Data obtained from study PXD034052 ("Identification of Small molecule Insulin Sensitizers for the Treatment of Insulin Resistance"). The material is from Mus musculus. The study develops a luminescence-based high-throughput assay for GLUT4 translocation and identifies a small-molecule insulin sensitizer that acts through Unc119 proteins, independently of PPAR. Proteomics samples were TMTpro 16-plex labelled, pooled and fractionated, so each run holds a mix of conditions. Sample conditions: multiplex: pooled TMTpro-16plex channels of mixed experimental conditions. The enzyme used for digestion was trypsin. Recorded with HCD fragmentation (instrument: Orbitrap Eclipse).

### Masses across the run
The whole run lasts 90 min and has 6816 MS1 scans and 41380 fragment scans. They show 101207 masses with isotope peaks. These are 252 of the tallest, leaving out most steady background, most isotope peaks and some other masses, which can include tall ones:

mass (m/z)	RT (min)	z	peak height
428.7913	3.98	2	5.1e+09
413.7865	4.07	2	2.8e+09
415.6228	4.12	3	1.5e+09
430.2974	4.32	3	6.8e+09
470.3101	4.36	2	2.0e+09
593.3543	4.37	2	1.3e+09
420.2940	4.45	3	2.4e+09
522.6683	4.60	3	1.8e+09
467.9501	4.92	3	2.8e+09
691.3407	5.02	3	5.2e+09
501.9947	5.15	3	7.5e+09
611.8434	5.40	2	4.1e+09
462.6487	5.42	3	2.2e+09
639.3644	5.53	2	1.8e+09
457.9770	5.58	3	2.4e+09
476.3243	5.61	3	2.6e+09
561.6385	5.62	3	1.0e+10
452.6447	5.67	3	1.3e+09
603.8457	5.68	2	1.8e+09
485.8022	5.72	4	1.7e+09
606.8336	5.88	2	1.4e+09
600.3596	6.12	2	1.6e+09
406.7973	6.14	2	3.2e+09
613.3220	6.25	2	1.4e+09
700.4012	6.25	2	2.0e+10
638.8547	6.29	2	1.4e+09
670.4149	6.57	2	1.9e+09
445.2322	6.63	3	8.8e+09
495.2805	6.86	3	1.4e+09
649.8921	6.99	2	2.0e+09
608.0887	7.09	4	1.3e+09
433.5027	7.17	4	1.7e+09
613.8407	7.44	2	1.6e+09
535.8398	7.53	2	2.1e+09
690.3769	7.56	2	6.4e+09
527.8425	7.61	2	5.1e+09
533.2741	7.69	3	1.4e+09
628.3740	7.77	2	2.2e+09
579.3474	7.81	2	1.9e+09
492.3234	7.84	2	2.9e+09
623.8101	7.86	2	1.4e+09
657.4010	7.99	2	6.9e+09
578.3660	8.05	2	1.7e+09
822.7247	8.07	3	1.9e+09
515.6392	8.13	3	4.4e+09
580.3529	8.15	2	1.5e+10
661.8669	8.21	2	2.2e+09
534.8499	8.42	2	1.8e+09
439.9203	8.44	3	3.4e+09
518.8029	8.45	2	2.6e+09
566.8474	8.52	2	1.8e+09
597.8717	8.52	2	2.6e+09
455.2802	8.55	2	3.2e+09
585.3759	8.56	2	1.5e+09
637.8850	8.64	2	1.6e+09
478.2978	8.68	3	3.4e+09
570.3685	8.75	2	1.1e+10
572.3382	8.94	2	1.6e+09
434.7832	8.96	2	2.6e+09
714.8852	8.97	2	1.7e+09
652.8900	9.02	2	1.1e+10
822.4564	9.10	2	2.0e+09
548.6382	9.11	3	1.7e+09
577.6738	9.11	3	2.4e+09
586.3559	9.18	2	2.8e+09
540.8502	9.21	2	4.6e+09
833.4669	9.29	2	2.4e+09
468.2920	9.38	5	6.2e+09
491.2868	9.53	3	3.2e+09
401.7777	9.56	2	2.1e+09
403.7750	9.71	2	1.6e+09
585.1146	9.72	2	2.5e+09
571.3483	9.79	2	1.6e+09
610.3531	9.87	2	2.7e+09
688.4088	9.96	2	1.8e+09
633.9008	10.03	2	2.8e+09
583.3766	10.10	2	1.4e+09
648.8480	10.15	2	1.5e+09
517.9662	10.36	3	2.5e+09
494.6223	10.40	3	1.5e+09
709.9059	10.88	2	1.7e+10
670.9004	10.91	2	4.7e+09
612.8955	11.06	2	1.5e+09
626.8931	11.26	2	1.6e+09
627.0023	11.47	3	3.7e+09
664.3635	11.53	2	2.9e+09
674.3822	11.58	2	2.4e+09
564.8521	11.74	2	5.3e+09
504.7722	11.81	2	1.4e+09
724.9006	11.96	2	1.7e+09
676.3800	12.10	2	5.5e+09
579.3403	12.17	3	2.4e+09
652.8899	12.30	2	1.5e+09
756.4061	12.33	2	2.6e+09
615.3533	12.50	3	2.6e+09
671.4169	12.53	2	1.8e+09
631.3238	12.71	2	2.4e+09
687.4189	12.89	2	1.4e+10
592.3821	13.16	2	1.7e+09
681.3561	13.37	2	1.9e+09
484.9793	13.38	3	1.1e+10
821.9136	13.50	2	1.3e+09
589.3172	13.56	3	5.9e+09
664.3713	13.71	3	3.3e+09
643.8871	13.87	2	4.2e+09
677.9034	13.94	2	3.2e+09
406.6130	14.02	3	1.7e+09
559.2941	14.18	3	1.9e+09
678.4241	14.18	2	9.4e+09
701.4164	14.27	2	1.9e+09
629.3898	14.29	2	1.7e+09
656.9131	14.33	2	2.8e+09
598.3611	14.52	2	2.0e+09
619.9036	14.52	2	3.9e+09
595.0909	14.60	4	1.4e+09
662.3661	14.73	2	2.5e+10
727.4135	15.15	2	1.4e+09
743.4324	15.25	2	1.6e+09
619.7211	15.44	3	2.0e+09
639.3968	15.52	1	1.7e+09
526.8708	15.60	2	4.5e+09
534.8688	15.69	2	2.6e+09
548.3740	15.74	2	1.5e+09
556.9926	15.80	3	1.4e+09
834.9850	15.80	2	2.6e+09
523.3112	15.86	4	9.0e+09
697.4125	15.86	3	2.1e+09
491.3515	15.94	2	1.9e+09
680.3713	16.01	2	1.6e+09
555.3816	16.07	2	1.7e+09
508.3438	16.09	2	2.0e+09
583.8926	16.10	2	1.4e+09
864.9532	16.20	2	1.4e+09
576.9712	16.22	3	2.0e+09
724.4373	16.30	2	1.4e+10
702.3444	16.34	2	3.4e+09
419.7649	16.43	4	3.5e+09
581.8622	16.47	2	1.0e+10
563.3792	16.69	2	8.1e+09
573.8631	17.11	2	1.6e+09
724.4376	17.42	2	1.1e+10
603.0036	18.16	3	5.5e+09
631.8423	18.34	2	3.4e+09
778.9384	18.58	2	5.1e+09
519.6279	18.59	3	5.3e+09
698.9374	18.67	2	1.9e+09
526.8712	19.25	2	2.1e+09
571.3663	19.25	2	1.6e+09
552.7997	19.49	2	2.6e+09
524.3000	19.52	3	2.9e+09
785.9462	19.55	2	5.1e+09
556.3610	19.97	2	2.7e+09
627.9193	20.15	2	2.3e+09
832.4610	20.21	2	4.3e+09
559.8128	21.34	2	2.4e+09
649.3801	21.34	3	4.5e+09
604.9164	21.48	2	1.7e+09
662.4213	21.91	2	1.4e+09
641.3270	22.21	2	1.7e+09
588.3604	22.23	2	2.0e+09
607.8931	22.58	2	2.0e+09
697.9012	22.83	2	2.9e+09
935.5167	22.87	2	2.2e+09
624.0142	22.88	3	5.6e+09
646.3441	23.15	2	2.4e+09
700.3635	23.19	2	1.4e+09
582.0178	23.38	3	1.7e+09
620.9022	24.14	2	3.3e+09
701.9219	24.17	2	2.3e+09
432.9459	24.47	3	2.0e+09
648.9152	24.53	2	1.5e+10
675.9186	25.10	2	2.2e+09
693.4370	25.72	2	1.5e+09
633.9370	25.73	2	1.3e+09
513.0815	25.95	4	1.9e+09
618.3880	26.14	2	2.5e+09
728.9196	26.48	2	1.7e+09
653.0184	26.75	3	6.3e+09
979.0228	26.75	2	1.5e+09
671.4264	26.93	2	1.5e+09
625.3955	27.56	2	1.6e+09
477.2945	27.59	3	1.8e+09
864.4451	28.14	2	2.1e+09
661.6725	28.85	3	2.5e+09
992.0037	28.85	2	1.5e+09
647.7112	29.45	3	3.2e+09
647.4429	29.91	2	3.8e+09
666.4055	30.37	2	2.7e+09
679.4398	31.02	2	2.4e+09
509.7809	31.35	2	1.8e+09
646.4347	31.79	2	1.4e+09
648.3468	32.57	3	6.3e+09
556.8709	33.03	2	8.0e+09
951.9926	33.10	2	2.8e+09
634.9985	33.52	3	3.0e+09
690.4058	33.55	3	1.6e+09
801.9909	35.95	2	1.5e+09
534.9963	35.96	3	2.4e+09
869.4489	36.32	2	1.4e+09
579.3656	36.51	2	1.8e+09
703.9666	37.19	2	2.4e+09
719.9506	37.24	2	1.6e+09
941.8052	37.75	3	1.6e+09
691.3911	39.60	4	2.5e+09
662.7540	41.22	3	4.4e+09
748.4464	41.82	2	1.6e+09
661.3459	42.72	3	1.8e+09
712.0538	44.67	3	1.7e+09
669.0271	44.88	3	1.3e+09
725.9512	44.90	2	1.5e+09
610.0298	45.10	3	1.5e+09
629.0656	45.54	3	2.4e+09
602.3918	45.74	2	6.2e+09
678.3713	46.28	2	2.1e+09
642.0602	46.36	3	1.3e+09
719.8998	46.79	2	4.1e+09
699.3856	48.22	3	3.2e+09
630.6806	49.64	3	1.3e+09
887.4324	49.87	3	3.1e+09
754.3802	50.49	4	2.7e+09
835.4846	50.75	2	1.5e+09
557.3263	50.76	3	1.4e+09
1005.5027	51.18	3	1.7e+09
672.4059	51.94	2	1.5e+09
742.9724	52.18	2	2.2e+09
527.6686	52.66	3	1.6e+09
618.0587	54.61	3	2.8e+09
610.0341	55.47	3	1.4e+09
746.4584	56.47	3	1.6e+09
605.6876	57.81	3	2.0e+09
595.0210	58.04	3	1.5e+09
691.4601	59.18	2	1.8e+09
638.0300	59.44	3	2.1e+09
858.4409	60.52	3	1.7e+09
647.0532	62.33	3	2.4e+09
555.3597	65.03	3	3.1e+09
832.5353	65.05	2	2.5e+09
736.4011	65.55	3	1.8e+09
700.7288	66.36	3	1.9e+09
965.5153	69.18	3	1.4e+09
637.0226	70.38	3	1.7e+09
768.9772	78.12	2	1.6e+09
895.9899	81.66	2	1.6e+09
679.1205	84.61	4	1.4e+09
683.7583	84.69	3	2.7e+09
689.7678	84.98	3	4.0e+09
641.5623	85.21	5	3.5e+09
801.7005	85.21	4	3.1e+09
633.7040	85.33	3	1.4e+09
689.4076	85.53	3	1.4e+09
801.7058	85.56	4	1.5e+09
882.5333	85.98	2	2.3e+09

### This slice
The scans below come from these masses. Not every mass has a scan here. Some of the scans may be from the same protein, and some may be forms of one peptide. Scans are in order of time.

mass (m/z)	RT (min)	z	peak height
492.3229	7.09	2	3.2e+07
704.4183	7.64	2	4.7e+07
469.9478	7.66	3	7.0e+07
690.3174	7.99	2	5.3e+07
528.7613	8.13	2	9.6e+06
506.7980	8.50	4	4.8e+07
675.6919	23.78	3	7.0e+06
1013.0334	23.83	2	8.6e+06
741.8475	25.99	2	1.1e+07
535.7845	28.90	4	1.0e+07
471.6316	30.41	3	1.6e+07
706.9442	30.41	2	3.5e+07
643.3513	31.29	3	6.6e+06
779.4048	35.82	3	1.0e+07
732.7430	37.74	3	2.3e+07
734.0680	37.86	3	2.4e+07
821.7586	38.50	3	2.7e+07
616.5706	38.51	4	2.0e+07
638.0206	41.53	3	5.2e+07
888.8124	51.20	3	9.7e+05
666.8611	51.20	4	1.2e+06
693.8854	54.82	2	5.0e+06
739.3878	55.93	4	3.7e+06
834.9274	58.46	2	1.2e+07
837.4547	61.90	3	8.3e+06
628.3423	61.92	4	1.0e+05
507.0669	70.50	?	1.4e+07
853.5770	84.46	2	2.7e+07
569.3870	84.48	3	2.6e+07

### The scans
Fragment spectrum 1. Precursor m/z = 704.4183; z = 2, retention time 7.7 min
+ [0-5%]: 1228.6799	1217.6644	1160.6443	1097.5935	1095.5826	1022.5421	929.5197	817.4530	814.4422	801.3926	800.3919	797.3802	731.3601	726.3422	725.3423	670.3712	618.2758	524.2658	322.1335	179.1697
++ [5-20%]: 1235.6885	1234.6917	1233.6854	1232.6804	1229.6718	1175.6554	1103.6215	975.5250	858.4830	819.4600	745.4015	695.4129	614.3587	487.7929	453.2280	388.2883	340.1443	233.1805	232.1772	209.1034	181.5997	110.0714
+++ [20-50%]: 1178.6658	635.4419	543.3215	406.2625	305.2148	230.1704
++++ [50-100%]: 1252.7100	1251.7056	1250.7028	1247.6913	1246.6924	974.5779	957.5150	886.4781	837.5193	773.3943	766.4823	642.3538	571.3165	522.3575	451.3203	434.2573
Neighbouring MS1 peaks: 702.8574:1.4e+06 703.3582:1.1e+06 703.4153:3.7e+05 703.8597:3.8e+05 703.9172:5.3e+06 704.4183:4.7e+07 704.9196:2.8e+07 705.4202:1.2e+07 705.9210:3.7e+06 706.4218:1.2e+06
Putative peptide: [TMTpro]-EHAMLAK[TMTpro], 0.99
Annotated peaks:
imm H: 110.0714
internal HA: 209.1034
whole tag: 305.2148
internal HAM: 340.1443
a1: 406.2625
b1: 434.2573
y1: 451.3203
internal HAML: 453.2280
y6++: 487.7929
y2: 522.3575
a2: 543.3215
b2: 571.3165
a3: 614.3587
y3: 635.4419
b3: 642.3538
precursor-H2O++: 695.4129
a4: 745.4015
y4: 766.4823
b4: 773.3943
y5: 837.5193
a5: 858.4830
b5: 886.4781
a6: 929.5197
b6: 957.5150
y6: 974.5779

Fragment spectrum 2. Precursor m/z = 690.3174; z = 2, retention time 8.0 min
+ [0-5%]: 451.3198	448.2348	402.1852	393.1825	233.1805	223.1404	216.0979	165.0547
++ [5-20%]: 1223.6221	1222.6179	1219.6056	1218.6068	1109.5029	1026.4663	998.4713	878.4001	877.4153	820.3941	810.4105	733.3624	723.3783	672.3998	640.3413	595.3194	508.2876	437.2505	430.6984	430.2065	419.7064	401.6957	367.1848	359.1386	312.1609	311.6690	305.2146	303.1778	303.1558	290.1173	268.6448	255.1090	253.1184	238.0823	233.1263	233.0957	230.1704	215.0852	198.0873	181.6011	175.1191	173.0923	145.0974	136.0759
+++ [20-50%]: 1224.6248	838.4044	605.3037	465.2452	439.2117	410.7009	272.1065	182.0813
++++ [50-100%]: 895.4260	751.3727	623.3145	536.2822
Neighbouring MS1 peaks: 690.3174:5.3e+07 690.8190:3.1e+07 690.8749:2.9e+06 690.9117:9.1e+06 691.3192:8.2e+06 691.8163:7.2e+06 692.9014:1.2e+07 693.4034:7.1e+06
Putative peptide: [TMTpro]-C[Carbamidomethyl]ASQSGMTAY, 0.99
Annotated peaks:
imm Y: 136.0759
internal TA-CO: 145.0974
internal TA: 173.0923
y1: 182.0813
internal SQ-H2O: 198.0873
internal MT-H2O: 215.0852
internal SQ: 216.0979
internal MT: 233.0957
y2: 253.1184
internal GMT-H2O: 272.1065
internal GMT: 290.1173
whole tag: 305.2146
a1: 437.2505
b1: 465.2452
a2: 508.2876
b2: 536.2822
a3: 595.3194
b3-H2O: 605.3037
b3: 623.3145
a4: 723.3783
b4-H2O: 733.3624
b4: 751.3727
a5: 810.4105
b5-H2O: 820.3941
b5: 838.4044
b6-H2O: 877.4153
b6-NH3: 878.4001
b6: 895.4260
a7: 998.4713
b7: 1026.4663
b8-H2O: 1109.5029

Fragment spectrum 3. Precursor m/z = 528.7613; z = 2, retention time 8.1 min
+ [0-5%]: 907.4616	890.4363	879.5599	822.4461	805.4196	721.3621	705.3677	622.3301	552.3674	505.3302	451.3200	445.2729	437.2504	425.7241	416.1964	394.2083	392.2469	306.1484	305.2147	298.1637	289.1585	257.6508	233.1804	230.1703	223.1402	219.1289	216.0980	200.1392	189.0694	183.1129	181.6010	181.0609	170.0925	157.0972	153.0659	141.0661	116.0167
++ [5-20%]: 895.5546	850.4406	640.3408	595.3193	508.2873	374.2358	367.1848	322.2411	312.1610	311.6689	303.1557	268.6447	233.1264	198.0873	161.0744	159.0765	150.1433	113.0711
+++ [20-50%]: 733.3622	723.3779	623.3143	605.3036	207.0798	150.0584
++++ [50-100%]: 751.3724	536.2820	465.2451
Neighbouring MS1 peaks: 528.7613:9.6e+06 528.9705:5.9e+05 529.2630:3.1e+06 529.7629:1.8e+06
Putative peptide: [TMTpro]-C[Carbamidomethyl]ASQVGM, 0.99
Annotated peaks:
internal AS-H2O: 141.0661
y1: 150.0584
internal VG: 157.0972
internal AS: 159.0765
y2-H2O: 189.0694
internal SQ-H2O: 198.0873
y2: 207.0798
internal SQ: 216.0980
whole tag: 305.2147
y3: 306.1484
y4-H2O: 416.1964
a1: 437.2504
b1: 465.2451
a2: 508.2873
b2: 536.2820
a3: 595.3193
b3-H2O: 605.3036
b3: 623.3143
a4: 723.3779
b4-H2O: 733.3622
b4: 751.3724
a5: 822.4461
b5: 850.4406
b6-NH3: 890.4363
b6: 907.4616

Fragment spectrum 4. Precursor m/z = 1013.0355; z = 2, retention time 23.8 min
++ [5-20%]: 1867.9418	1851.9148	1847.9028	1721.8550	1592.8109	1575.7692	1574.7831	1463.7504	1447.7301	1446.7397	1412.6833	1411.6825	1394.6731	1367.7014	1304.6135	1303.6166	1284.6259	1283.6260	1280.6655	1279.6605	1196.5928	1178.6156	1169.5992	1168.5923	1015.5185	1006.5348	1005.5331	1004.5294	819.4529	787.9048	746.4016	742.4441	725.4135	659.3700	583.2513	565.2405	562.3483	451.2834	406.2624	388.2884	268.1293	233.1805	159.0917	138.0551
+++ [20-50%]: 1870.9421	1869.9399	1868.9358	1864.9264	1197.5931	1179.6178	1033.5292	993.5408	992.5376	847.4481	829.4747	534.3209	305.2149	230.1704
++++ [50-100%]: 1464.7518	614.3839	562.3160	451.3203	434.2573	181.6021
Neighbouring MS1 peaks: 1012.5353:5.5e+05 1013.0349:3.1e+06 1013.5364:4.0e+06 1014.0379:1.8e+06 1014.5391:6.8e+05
Putative peptide: [TMTpro]-EQPSTWYSQYK[TMTpro], 0.99
Annotated peaks:
imm W: 159.0917
whole tag: 305.2149
a1: 406.2624
b1: 434.2573
y1: 451.3203
a2: 534.3209
b2: 562.3160
internal WYSQ: 565.2405
y2: 614.3839
b3: 659.3700
y3-NH3: 725.4135
y3: 742.4441
b4: 746.4016
a5: 819.4529
y4: 829.4747
b5: 847.4481
y5: 992.5376
y5 13C: 993.5408
precursor-NH3++: 1004.5294
a6: 1005.5331
a6 13C: 1006.5348
b6-H2O: 1015.5185
b6: 1033.5292
a7: 1168.5923
a7 13C: 1169.5992
y6: 1178.6156
b7: 1196.5928
y7: 1279.6605
b8: 1283.6260
b8 13C: 1284.6259
b9: 1411.6825
b9 13C: 1412.6833
y9: 1463.7504
y10-NH3: 1574.7831

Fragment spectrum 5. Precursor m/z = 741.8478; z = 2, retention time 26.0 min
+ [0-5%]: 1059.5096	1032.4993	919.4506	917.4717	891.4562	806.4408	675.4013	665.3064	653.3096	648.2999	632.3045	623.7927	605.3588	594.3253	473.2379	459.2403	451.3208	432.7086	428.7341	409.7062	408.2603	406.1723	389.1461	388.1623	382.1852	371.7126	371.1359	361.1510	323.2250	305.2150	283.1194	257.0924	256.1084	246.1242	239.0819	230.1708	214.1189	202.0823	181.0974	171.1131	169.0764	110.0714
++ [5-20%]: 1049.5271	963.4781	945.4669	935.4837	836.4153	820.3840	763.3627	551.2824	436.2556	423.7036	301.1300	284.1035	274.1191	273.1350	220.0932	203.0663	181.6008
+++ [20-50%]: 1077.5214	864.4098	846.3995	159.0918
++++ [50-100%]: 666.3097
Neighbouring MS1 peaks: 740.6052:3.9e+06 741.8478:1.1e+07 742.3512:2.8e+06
Putative peptide: [TMTpro]-MDDPTVNWSN, 0.99
Annotated peaks:
imm W: 159.0918
y2-H2O: 202.0823
y2-NH3: 203.0663
internal VN: 214.1189
y2: 220.0932
internal WS-CO: 246.1242
internal WS-H2O: 256.1084
internal NW-CO: 273.1350
internal WS: 274.1191
internal NW: 301.1300
whole tag: 305.2150
y3-H2O: 388.1623
y3-NH3: 389.1461
y3: 406.1723
a1: 408.2603
b1: 436.2556
b2: 551.2824
b3-H2O: 648.2999
b3: 666.3097
b4: 763.3627
a5: 836.4153
b5-H2O: 846.3995
b5: 864.4098
a6: 935.4837
b6-H2O: 945.4669
b6: 963.4781
a7: 1049.5271
b7-H2O: 1059.5096
b7: 1077.5214

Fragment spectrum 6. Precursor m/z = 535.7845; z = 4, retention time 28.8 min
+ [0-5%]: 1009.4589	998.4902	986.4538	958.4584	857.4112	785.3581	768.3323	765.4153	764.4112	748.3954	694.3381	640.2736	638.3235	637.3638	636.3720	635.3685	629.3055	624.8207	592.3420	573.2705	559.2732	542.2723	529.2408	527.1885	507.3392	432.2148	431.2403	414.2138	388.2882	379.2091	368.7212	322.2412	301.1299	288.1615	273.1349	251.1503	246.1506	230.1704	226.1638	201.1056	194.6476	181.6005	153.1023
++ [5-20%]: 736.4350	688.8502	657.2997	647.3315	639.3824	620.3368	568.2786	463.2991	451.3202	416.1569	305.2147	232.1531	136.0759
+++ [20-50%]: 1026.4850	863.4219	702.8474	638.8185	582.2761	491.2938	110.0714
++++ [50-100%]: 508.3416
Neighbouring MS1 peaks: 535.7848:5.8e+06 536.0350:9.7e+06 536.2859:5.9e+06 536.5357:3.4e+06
Putative peptide: [TMTpro]-WEQDYHLQPMGK[TMTpro], 0.99
Annotated peaks:
imm H: 110.0714
imm Y: 136.0759
y1++: 226.1638
internal HL: 251.1503
internal YH-CO: 273.1349
internal YH: 301.1299
whole tag: 305.2147
y4++: 368.7212
internal HLQ: 379.2091
internal YHL: 414.2138
internal DYH: 416.1569
y1: 451.3202
a1: 463.2991
b1: 491.2938
y2: 508.3416
internal DYHL: 529.2408
internal YHLQ: 542.2723
b6-H2O++: 573.2705
b6++: 582.2761
a2: 592.3420
b2: 620.3368
b7++: 638.8185
y3: 639.3824
b8-NH3++: 694.3381
b8++: 702.8474
y4: 736.4350
b3: 748.3954
b4: 863.4219
a5: 998.4902
b5-NH3: 1009.4589
b5: 1026.4850

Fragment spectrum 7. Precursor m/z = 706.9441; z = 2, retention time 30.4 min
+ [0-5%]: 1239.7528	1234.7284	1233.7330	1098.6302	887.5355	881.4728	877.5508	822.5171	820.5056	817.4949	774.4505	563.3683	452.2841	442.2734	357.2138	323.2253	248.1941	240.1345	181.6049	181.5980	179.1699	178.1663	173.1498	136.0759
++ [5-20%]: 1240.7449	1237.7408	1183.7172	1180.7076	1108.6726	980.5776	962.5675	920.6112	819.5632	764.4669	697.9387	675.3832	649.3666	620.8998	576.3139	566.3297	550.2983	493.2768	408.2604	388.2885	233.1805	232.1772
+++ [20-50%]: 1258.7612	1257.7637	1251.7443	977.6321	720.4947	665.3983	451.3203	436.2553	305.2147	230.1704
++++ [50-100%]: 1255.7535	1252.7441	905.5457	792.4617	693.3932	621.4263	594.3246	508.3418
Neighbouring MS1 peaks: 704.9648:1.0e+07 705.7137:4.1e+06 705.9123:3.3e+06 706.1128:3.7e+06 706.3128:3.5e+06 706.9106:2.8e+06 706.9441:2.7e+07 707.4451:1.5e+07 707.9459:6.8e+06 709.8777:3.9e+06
Putative peptide: [TMTpro]-MGTVVLGK[TMTpro], 0.99
Annotated peaks:
whole tag: 305.2147
internal GTVV: 357.2138
a1: 408.2604
b1: 436.2553
y1: 451.3203
b2: 493.2768
y2: 508.3418
a3: 566.3297
b3-H2O: 576.3139
b3: 594.3246
y3: 621.4263
a4: 665.3983
b4-H2O: 675.3832
b4: 693.3932
precursor-H2O++: 697.9387
y4: 720.4947
a5: 764.4669
b5-H2O: 774.4505
b5: 792.4617
y5: 819.5632
a6: 877.5508
b6-H2O: 887.5355
b6: 905.5457
y6: 920.6112
b7: 962.5675
y7: 977.6321

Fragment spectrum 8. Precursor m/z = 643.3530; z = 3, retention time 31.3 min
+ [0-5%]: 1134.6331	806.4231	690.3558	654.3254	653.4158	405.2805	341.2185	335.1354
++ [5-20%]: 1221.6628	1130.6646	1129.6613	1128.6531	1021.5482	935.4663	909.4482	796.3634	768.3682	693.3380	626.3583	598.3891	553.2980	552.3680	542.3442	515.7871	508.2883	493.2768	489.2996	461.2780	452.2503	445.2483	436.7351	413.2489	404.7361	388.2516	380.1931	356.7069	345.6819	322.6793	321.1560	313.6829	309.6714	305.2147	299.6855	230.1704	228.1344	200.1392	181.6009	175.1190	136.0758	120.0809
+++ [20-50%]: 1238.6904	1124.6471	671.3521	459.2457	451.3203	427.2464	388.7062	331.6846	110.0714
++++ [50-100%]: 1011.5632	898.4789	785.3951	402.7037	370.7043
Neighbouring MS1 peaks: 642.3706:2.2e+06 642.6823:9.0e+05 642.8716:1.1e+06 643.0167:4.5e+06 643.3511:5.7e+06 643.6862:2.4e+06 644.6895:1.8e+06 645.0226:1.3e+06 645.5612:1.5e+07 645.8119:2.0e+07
Putative peptide: [TMTpro]-M[Oxidation]THNLLLNYGLYR, 0.99
Annotated peaks:
imm H: 110.0714
imm Y: 136.0758
y1: 175.1190
internal NL-CO: 200.1392
internal NL: 228.1344
whole tag: 305.2147
y2-NH3: 321.1560
internal NYG: 335.1354
internal NLL: 341.2185
b3++: 345.6819
b4++: 402.7037
b1: 452.2503
b5++: 459.2457
b2-CH4SO: 489.2996
y4: 508.2883
b6++: 515.7871
b2: 553.2980
b3-CH4SO: 626.3583
y5-NH3: 654.3254
y5: 671.3521
b3: 690.3558
y6-NH3: 768.3682
y6: 785.3951
y7: 898.4789
y8: 1011.5632
y9: 1124.6471
y10-NH3: 1221.6628
y10: 1238.6904

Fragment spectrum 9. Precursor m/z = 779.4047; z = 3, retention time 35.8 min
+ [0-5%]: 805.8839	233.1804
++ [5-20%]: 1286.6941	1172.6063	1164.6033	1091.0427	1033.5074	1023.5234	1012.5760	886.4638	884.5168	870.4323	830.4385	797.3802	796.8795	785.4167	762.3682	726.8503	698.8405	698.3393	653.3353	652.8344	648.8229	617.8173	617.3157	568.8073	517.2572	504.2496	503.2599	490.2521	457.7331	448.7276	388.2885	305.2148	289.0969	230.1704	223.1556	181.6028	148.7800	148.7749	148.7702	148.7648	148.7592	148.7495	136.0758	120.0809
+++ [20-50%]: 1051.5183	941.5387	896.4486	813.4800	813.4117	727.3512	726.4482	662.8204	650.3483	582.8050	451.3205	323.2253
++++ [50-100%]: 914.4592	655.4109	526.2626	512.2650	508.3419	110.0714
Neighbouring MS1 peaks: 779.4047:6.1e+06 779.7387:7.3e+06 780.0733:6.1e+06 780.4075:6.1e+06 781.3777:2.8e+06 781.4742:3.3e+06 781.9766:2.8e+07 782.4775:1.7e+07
Putative peptide: [TMTpro]-Q[Ammonia-loss]FSYTHIC[Carbamidomethyl]AGASAFGK[TMTpro], 0.70
Annotated peaks:
imm H: 110.0714
imm F: 120.0809
imm Y: 136.0758
internal C[Carbamidomethyl]AG: 289.0969
whole tag: 305.2148
y1: 451.3205
y2: 508.3419
b6-H2O++: 517.2572
b6++: 526.2626
b7++: 582.8050
b3: 650.3483
y3: 655.4109
b8++: 662.8204
b9++: 698.3393
b9++ 13C: 698.8405
y4: 726.4482
b10++: 726.8503
b10++ 13C: 727.3512
b11++: 762.3682
a4: 785.4167
b12-H2O++: 796.8795
b12-H2O++ 13C: 797.3802
b12++: 805.8839
b4: 813.4117
y5: 813.4800
y6: 884.5168
a5: 886.4638
b5-H2O: 896.4486
b5: 914.4592
y7: 941.5387
y8: 1012.5760
a6: 1023.5234
b6-H2O: 1033.5074
b6: 1051.5183
b7: 1164.6033
y9: 1172.6063

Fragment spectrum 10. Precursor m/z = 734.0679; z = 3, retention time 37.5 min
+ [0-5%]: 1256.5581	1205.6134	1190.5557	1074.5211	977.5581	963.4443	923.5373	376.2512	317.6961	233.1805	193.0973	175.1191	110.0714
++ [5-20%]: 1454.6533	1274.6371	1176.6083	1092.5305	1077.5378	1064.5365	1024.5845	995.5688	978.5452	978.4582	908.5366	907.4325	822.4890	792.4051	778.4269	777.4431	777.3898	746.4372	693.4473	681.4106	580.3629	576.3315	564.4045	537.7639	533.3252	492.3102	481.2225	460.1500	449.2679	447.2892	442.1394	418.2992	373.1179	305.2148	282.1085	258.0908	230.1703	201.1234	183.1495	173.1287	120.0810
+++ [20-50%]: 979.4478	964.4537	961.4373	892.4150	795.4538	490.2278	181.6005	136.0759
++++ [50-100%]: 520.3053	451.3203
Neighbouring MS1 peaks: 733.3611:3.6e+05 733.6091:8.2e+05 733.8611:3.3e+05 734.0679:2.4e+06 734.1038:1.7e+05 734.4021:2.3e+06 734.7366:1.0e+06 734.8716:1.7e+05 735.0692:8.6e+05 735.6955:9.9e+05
Putative peptide: [TMTpro]-GSAPC[Carbamidomethyl]DSLLSLNTEK[TMTpro], 0.99
Annotated peaks:
internal SL-CO: 173.1287
internal SL: 201.1234
internal PC[Carbamidomethyl]: 258.0908
whole tag: 305.2148
internal PC[Carbamidomethyl]D: 373.1179
b2: 449.2679
y1: 451.3203
internal PC[Carbamidomethyl]DS: 460.1500
a3: 492.3102
b3: 520.3053
y2: 580.3629
y3: 681.4106
b5: 777.3898
y4-H2O: 777.4431
y4-NH3: 778.4269
y4: 795.4538
b6: 892.4150
y5: 908.5366
b7-H2O: 961.4373
y6-H2O: 977.5581
y6-NH3: 978.5452
b7: 979.4478
y6: 995.5688
a8: 1064.5365
b8-H2O: 1074.5211
b8: 1092.5305
b9: 1205.6134
b10-H2O: 1274.6371

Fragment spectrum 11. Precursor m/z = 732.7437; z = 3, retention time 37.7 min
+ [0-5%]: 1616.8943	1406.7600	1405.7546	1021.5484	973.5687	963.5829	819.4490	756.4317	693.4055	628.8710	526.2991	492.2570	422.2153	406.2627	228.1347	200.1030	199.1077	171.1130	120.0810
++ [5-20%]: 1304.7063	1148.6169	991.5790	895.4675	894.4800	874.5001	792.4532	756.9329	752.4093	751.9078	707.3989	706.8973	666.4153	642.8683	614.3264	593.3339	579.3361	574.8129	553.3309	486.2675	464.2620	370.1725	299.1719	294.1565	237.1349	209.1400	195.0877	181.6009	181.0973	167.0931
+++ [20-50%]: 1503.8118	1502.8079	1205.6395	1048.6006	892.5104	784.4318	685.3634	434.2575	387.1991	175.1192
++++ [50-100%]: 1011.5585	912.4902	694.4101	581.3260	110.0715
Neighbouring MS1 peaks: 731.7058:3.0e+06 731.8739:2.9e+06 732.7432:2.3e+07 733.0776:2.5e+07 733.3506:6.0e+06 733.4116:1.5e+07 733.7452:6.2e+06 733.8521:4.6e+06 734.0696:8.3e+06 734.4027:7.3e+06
Putative peptide: [TMTpro]-EFLPTVGHVQVAQVPDR, 0.99
Annotated peaks:
imm H: 110.0715
imm F: 120.0810
internal GH-CO: 167.0931
internal VA: 171.1130
y1: 175.1192
internal PT-H2O: 181.0973
internal GH: 195.0877
internal PT: 199.1077
internal AQ: 200.1030
internal HV-CO: 209.1400
internal VQ: 228.1347
internal HV: 237.1349
internal VGH: 294.1565
internal QVA: 299.1719
y3-NH3: 370.1725
y3: 387.1991
a1: 406.2627
internal GHVQ: 422.2153
b1: 434.2575
internal HVQV: 464.2620
y4: 486.2675
internal PTVGH: 492.2570
a2: 553.3309
y10++: 574.8129
b2: 581.3260
b8++: 593.3339
y5: 614.3264
b9++: 642.8683
a3: 666.4153
y6: 685.3634
b3: 694.4101
b10++: 706.8973
b10++ 13C: 707.3989
y14++: 751.9078
y14++ 13C: 752.4093
b11++: 756.4317
b11++ 13C: 756.9329
y7: 784.4318
b5-H2O: 874.5001
b5: 892.5104
y8-H2O: 894.4800
y8-NH3: 895.4675
y8: 912.4902
a6: 963.5829
b6-H2O: 973.5687
b6: 991.5790
y9: 1011.5585
b7: 1048.6006
y10: 1148.6169
y11: 1205.6395
y12: 1304.7063
y13: 1405.7546
y13 13C: 1406.7600
y14: 1502.8079
y14 13C: 1503.8118

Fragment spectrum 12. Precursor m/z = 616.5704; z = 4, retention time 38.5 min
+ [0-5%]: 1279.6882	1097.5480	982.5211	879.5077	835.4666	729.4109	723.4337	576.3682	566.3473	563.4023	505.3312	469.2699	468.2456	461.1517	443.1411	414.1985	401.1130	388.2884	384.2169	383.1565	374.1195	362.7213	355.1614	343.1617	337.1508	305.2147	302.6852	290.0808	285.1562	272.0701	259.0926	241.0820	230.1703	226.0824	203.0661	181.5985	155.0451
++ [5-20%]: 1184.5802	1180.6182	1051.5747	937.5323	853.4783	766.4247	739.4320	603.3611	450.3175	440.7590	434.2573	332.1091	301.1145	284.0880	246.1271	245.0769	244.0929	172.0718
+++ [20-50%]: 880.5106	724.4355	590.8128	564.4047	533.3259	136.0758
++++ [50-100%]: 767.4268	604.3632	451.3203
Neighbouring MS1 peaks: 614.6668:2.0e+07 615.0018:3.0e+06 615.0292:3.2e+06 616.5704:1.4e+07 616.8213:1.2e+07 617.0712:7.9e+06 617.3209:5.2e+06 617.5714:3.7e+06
Putative peptide: [TMTpro]-EVAYLGNEVSDEEC[Carbamidomethyl]LK[TMTpro], 0.99
Annotated peaks:
imm Y: 136.0758
internal GN: 172.0718
internal SD: 203.0661
internal NE-H2O: 226.0824
internal EE-H2O: 241.0820
internal NE: 244.0929
internal DE: 245.0769
internal EE: 259.0926
internal EC[Carbamidomethyl]-H2O: 272.0701
internal LGN: 285.1562
internal EC[Carbamidomethyl]: 290.0808
internal GNE: 301.1145
whole tag: 305.2147
internal SDE: 332.1091
internal NEV: 343.1617
y3++: 362.7213
internal DEE: 374.1195
internal LGNE: 414.1985
b1: 434.2573
y1: 451.3203
internal SDEE: 461.1517
a2: 505.3312
b2: 533.3259
y2: 564.4047
a3: 576.3682
b3: 604.3632
y3: 724.4355
a4: 739.4320
b4: 767.4268
y4-H2O: 835.4666
y4: 853.4783
b5: 880.5106
b6: 937.5323
y5: 982.5211
b7: 1051.5747
y6: 1097.5480
b8: 1180.6182
y7: 1184.5802
b9: 1279.6882

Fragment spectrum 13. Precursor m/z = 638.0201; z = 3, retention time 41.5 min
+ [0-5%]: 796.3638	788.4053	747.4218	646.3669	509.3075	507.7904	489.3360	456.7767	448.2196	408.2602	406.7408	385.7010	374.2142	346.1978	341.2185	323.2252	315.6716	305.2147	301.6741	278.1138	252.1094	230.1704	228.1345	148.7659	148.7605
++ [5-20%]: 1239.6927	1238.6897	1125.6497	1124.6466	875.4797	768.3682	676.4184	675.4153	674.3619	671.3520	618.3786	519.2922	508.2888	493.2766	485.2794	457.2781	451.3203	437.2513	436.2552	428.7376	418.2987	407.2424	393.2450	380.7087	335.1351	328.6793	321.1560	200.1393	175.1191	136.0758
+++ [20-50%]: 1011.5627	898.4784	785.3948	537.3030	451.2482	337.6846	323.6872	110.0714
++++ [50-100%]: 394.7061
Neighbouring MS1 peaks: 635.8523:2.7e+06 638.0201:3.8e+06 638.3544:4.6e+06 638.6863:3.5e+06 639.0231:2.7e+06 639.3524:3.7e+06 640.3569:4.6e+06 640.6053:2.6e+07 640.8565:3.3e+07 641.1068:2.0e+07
Against scan 8, the neutral mass is about 16.00 Da lighter. Recurring here: that scan's y1, y4, y5, y6, y7, y8, y9 and y10. Shifted by that mass, divided by the ion's charge: scan 8's b1 to 436.2552, b2 to 537.3030, b3 to 674.3619, b3++ to 337.6846, b4++ to 394.7061.
Putative peptide: [TMTpro]-MTHNLLLNYGLYR, 0.99
Annotated peaks:
imm H: 110.0714
imm Y: 136.0758
y1: 175.1191
internal NL-CO: 200.1393
internal NL: 228.1345
internal HN: 252.1094
internal NY: 278.1138
whole tag: 305.2147
y2-NH3: 321.1560
b3-H2O++: 328.6793
internal NYG: 335.1351
b3++: 337.6846
internal NLL: 341.2185
b4-H2O++: 385.7010
b4++: 394.7061
a1: 408.2602
b1: 436.2552
internal LNYG: 448.2196
b5++: 451.2482
b6++: 507.7904
y4: 508.2888
a2: 509.3075
b2-H2O: 519.2922
b2: 537.3030
a3: 646.3669
y5: 671.3520
b3: 674.3619
y6-NH3: 768.3682
y6: 785.3948
b4: 788.4053
y7: 898.4784
y8: 1011.5627
y9: 1124.6466
y9 13C: 1125.6497
y10: 1238.6897
y10 13C: 1239.6927

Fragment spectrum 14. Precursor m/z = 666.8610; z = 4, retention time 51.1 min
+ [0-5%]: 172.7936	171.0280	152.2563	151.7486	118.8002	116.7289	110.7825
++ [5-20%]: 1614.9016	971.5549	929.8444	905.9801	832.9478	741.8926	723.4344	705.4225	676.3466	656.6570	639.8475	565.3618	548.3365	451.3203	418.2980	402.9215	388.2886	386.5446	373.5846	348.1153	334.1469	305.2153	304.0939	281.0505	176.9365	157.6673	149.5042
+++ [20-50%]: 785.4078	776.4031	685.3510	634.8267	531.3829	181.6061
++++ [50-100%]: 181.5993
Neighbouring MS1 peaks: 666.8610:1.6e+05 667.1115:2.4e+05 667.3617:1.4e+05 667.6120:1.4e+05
Putative peptide: [TMTpro]-ILPPMDHC[Carbamidomethyl]TISLQMGTNK[TMTpro], 0.99
Annotated peaks:
whole tag: 305.2153
b1: 418.2980
y1: 451.3203
b2: 531.3829
y2-NH3: 548.3365
y2: 565.3618
b8++: 634.8267
b9-H2O++: 676.3466
b9++: 685.3510
y4-H2O: 705.4225
y4: 723.4344
b10++: 741.8926
b11-H2O++: 776.4031
b11++: 785.4078
b12-H2O++: 832.9478
b13++: 905.9801
b6: 971.5549

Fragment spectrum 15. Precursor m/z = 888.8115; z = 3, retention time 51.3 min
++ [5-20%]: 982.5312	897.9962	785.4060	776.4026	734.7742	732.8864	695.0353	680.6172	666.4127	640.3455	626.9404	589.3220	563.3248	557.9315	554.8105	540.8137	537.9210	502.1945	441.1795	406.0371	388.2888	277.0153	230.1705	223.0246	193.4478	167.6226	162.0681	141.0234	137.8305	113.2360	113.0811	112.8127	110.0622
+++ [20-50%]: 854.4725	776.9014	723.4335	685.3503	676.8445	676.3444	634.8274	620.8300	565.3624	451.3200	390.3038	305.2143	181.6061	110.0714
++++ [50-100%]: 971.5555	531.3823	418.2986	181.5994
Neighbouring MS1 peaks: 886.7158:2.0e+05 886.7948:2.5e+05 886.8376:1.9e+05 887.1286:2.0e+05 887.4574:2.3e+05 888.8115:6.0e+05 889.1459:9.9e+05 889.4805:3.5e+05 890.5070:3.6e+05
Same neutral mass as scan 14, in a different charge state and at about the same time. Shared peaks include that scan's b2, b6, b8++, b9++, b11++, y1, y2 and y4.
Putative peptide: [TMTpro]-ILPPMDHC[Carbamidomethyl]TISLQMGTNK[TMTpro], 0.99
Annotated peaks:
imm H: 110.0714
whole tag: 305.2143
a1: 390.3038
b1: 418.2986
internal PPMD: 441.1795
y1: 451.3200
b2: 531.3823
b7++: 554.8105
y2: 565.3624
b8++: 634.8274
y3: 666.4127
b9-H2O++: 676.3444
b9-H2O++ 13C: 676.8445
b9++: 685.3503
y4: 723.4335
b10-H2O++: 732.8864
b11-H2O++: 776.4026
b11-H2O++ 13C: 776.9014
b11++: 785.4060
y5: 854.4725
b6: 971.5555
y6: 982.5312

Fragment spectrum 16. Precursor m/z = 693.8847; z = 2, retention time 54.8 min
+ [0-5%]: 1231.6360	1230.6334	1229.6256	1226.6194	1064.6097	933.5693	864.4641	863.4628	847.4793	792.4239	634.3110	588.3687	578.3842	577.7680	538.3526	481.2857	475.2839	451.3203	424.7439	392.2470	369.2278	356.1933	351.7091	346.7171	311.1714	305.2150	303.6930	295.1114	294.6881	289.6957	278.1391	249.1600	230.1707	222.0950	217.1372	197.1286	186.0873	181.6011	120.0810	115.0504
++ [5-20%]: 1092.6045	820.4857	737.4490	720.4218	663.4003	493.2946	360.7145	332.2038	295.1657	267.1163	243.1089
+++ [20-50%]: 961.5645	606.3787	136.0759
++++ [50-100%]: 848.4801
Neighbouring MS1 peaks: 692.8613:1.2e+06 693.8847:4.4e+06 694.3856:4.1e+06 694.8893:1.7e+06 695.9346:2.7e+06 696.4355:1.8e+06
Putative peptide: [TMTpro]-STIGGQIMYL, 0.99
Annotated peaks:
internal GG: 115.0504
imm Y: 136.0759
internal GQ: 186.0873
internal GGQ: 243.1089
internal MY-CO: 267.1163
internal MY: 295.1114
y2: 295.1657
whole tag: 305.2150
internal IGGQ: 356.1933
b1: 392.2470
b2-H2O: 475.2839
b2: 493.2946
a3: 578.3842
b3-H2O: 588.3687
b3: 606.3787
b4: 663.4003
b5: 720.4218
a6: 820.4857
b6: 848.4801
a7: 933.5693
b7: 961.5645
a8: 1064.6097
b8: 1092.6045

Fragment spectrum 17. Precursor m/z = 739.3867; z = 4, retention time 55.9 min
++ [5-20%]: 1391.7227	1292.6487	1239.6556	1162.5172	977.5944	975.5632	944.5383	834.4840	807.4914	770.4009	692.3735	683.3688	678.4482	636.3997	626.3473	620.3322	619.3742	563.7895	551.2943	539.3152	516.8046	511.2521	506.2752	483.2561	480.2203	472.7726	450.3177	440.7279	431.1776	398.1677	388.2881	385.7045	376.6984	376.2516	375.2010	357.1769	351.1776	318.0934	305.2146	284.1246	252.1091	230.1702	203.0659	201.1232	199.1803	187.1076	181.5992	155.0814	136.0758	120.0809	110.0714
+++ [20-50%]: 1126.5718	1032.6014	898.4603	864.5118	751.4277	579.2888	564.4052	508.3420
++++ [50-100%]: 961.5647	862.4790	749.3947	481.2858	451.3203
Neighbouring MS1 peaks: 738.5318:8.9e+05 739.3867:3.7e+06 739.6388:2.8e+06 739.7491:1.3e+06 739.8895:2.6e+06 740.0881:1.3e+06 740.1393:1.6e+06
Putative peptide: HNVEVLGILSDDVETDSVAPGENLK[TMTpro], 0.99
Annotated peaks:
imm H: 110.0714
internal PG: 155.0814
internal SV: 187.1076
internal LS: 201.1232
internal SD: 203.0659
b2: 252.1091
internal PGE: 284.1246
whole tag: 305.2146
internal SDD: 318.0934
b3: 351.1776
internal ENL: 357.1769
b7++: 375.2010
internal PGEN: 398.1677
internal LSDD: 431.1776
y1: 451.3203
y6-NH3++: 472.7726
b4: 480.2203
y6++: 481.2858
internal PGENL: 511.2521
y7++: 516.8046
a5: 551.2943
y2: 564.4052
b5: 579.2888
y3: 678.4482
b6: 692.3735
b7: 749.3947
y4: 807.4914
a8: 834.4840
b8: 862.4790
y5: 864.5118
y6-NH3: 944.5383
y6: 961.5647
b9: 975.5632
y7: 1032.6014
b12: 1292.6487
b13: 1391.7227

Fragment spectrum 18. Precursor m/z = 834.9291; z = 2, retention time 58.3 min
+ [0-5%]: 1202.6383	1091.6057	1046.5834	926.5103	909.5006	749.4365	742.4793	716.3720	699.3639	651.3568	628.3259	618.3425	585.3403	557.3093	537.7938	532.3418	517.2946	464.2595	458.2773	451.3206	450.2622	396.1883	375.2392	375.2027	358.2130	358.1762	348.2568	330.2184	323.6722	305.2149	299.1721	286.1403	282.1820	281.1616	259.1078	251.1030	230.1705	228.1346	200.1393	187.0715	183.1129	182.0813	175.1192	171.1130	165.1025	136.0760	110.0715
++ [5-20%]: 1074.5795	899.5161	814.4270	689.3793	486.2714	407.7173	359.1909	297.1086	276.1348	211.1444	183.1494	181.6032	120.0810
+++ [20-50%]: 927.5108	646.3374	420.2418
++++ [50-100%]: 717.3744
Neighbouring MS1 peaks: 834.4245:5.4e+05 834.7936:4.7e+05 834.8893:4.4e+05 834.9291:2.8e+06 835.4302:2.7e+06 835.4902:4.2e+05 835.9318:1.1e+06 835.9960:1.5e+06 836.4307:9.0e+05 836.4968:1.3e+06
Putative peptide: [TMTpro]-DPEAPIFQVADY, 0.99
Annotated peaks:
imm F: 120.0810
imm Y: 136.0760
internal VA: 171.1130
y1: 182.0813
internal PI-CO: 183.1494
internal AD: 187.0715
internal QV-CO: 200.1393
internal PI: 211.1444
internal QV: 228.1346
internal FQ: 276.1348
internal API: 282.1820
internal VAD: 286.1403
y2: 297.1086
internal QVA: 299.1721
whole tag: 305.2149
internal PIF: 358.2130
internal FQV: 375.2027
b1: 420.2418
internal PIFQ: 486.2714
b2: 517.2946
internal PIFQV: 585.3403
a3: 618.3425
b3-H2O: 628.3259
b3: 646.3374
a4: 689.3793
b4-H2O: 699.3639
b4: 717.3744
b5: 814.4270
a6: 899.5161
b6-H2O: 909.5006
b6: 927.5108
a7: 1046.5834
b7: 1074.5795
b8: 1202.6383

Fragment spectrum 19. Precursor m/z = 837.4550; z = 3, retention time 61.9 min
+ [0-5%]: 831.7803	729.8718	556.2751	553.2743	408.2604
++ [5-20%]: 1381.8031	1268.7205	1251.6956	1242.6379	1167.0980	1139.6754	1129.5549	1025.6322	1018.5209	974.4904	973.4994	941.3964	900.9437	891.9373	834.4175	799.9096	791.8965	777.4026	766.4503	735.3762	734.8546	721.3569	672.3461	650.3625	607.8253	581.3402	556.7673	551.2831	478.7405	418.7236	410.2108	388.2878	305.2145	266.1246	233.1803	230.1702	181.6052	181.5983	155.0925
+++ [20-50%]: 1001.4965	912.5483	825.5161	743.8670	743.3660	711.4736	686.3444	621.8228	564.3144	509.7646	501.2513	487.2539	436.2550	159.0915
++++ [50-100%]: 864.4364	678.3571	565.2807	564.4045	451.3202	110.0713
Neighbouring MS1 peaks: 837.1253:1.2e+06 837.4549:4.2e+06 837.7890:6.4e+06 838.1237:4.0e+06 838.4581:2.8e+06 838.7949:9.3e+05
Putative peptide: [TMTpro]-MQNWHQLENLSNFIK[TMTpro], 0.99
Annotated peaks:
imm H: 110.0713
imm W: 159.0915
internal HQ: 266.1246
whole tag: 305.2145
a1: 408.2604
b1: 436.2550
y1: 451.3202
b5++: 501.2513
b6-H2O++: 556.2751
b6-NH3++: 556.7673
b2: 564.3144
y2: 564.4045
b6++: 565.2807
b7++: 621.8228
a3: 650.3625
b3: 678.3571
b8++: 686.3444
y3: 711.4736
b9-NH3++: 734.8546
b9++: 743.3660
b9++ 13C: 743.8670
b10++: 799.9096
y4: 825.5161
precursor-NH3+++: 831.7803
b11-H2O++: 834.4175
b4: 864.4364
b12-NH3++: 891.9373
y5: 912.5483
a5: 973.4994
b5: 1001.4965
y6: 1025.6322
b6: 1129.5549
y7: 1139.6754
b7: 1242.6379
y8-NH3: 1251.6956
y8: 1268.7205
y9: 1381.8031

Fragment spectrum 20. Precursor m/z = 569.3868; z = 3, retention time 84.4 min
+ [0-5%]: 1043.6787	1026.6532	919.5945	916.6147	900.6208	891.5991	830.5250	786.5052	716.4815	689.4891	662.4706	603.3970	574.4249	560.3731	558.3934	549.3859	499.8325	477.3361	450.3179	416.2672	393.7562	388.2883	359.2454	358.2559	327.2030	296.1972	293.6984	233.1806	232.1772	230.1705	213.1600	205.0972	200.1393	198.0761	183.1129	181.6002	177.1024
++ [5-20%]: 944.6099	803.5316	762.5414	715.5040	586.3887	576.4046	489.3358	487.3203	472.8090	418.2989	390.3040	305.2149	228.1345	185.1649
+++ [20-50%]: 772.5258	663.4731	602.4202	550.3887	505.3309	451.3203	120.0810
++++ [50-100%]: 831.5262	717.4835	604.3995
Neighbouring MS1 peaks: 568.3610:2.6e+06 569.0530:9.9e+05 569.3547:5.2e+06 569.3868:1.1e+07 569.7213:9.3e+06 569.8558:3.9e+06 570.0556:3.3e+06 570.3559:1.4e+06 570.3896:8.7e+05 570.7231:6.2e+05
Putative peptide: [TMTpro]-LSVLNLVIVK[TMTpro], 0.99
Annotated peaks:
internal VL-CO: 185.1649
internal LN-CO: 200.1393
internal VL: 213.1600
internal LN: 228.1345
whole tag: 305.2149
internal VLN: 327.2030
a1: 390.3040
b1: 418.2989
y1: 451.3203
a2: 477.3361
b2-H2O: 487.3203
b2: 505.3309
y2: 550.3887
a3: 576.4046
b3-H2O: 586.3887
b3: 604.3995
y3: 663.4731
a4: 689.4891
b4: 717.4835
y4: 762.5414
a5: 803.5316
b5: 831.5262
a6: 916.6147
b6: 944.6099
b7-NH3: 1026.6532
b7: 1043.6787

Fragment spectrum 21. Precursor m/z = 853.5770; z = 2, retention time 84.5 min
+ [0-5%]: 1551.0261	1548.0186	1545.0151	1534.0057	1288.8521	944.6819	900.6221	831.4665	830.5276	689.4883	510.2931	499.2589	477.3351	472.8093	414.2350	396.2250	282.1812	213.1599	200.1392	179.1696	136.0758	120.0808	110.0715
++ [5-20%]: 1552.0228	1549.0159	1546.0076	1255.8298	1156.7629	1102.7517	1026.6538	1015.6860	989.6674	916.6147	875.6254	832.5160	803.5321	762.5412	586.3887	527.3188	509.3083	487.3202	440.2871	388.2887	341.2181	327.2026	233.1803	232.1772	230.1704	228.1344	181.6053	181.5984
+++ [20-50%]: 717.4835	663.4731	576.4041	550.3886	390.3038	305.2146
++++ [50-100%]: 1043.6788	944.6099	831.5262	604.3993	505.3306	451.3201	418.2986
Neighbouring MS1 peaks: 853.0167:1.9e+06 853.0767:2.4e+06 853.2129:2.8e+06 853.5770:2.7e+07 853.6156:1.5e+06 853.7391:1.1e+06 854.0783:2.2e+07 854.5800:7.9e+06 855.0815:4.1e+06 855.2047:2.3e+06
The same neutral mass as scan 20, at another charge and at about the same time. Shared peaks include that scan's b4, b5, b6, b7, y1, y2, y3 and y4.
Putative peptide: [TMTpro]-LSVLNLVIVK[TMTpro], 0.99
Annotated peaks:
internal LN-CO: 200.1392
internal VL: 213.1599
internal LN: 228.1344
whole tag: 305.2146
internal VLN: 327.2026
internal LNL: 341.2181
a1: 390.3038
internal SVLN: 414.2350
b1: 418.2986
internal VLNL: 440.2871
y1: 451.3201
a2: 477.3351
b2-H2O: 487.3202
b2: 505.3306
y2: 550.3886
a3: 576.4041
b3-H2O: 586.3887
b3: 604.3993
y3: 663.4731
a4: 689.4883
b4: 717.4835
y4: 762.5412
a5: 803.5321
b5: 831.5262
y5: 875.6254
a6: 916.6147
b6: 944.6099
y6: 989.6674
a7: 1015.6860
b7-NH3: 1026.6538
b7: 1043.6788
y7: 1102.7517
b8: 1156.7629
b9: 1255.8298
y9: 1288.8521

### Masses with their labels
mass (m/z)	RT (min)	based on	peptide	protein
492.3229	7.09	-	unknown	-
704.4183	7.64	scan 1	[TMTpro]-EHAMLAK[TMTpro]	Gspt1 (or a close relative)
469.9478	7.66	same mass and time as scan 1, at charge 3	[TMTpro]-EHAMLAK[TMTpro]	Gspt1 (or a close relative)
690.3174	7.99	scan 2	[TMTpro]-C[Carbamidomethyl]ASQSGMTAY	Cnn2
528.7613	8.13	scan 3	[TMTpro]-C[Carbamidomethyl]ASQVGM	Cnn2
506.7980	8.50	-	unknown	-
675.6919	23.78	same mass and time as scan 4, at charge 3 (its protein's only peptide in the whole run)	[TMTpro]-EQPSTWYSQYK[TMTpro]	Col5a1 (rests on one peptide)
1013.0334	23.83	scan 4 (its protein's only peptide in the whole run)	[TMTpro]-EQPSTWYSQYK[TMTpro]	Col5a1 (rests on one peptide)
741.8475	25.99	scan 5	[TMTpro]-MDDPTVNWSN	Gspt1
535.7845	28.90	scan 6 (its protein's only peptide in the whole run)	[TMTpro]-WEQDYHLQPMGK[TMTpro]	Ano6 (rests on one peptide)
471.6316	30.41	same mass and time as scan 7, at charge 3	[TMTpro]-MGTVVLGK[TMTpro]	Gspt1 (or a close relative)
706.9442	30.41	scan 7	[TMTpro]-MGTVVLGK[TMTpro]	Gspt1 (or a close relative)
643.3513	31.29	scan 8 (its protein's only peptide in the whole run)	[TMTpro]-M[Oxidation]THNLLLNYGLYR	Hdac1 (or a close relative) (rests on one peptide)
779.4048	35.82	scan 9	[TMTpro]-Q[Ammonia-loss]FSYTHIC[Carbamidomethyl]AGASAFGK[TMTpro] (uncertain)	Etfa, if the peptide is right
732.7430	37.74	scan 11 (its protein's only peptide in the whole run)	[TMTpro]-EFLPTVGHVQVAQVPDR	Hyi (rests on one peptide)
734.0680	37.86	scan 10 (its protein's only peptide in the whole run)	[TMTpro]-GSAPC[Carbamidomethyl]DSLLSLNTEK[TMTpro]	Ttc13 (rests on one peptide)
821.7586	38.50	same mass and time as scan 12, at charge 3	[TMTpro]-EVAYLGNEVSDEEC[Carbamidomethyl]LK[TMTpro]	Cmas
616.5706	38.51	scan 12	[TMTpro]-EVAYLGNEVSDEEC[Carbamidomethyl]LK[TMTpro]	Cmas
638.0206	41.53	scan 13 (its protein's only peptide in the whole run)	[TMTpro]-MTHNLLLNYGLYR	Hdac1 (or a close relative) (rests on one peptide)
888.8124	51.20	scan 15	[TMTpro]-ILPPMDHC[Carbamidomethyl]TISLQMGTNK[TMTpro]	Cnn2
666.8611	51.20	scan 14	[TMTpro]-ILPPMDHC[Carbamidomethyl]TISLQMGTNK[TMTpro]	Cnn2
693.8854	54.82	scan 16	[TMTpro]-STIGGQIMYL	Gspt1
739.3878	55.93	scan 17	HNVEVLGILSDDVETDSVAPGENLK[TMTpro]	Gspt1
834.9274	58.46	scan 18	[TMTpro]-DPEAPIFQVADY	Etfa
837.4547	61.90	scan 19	[TMTpro]-MQNWHQLENLSNFIK[TMTpro]	Cnn2
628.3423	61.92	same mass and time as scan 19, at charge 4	[TMTpro]-MQNWHQLENLSNFIK[TMTpro]	Cnn2
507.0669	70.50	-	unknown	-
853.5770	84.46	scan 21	[TMTpro]-LSVLNLVIVK[TMTpro]	Rps6
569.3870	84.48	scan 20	[TMTpro]-LSVLNLVIVK[TMTpro]	Rps6

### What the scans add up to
- Scans 1, 5, 7, 16 and 17: 5 peptides of Eukaryotic peptide chain release factor GTP-binding subunit ERF3A (Gspt1, Q8R050). These scans cover residues 225-234, 339-345, 359-368, 450-457 and 476-500 of its 636 residues. 2 of the peptides could also come from a close relative.
- Scans 2, 3, 14, 15 and 19: 4 peptides of Calponin-2 (Cnn2, Q08093). These scans cover residues 79-93, 175-184 and 197-221 of its 305 residues.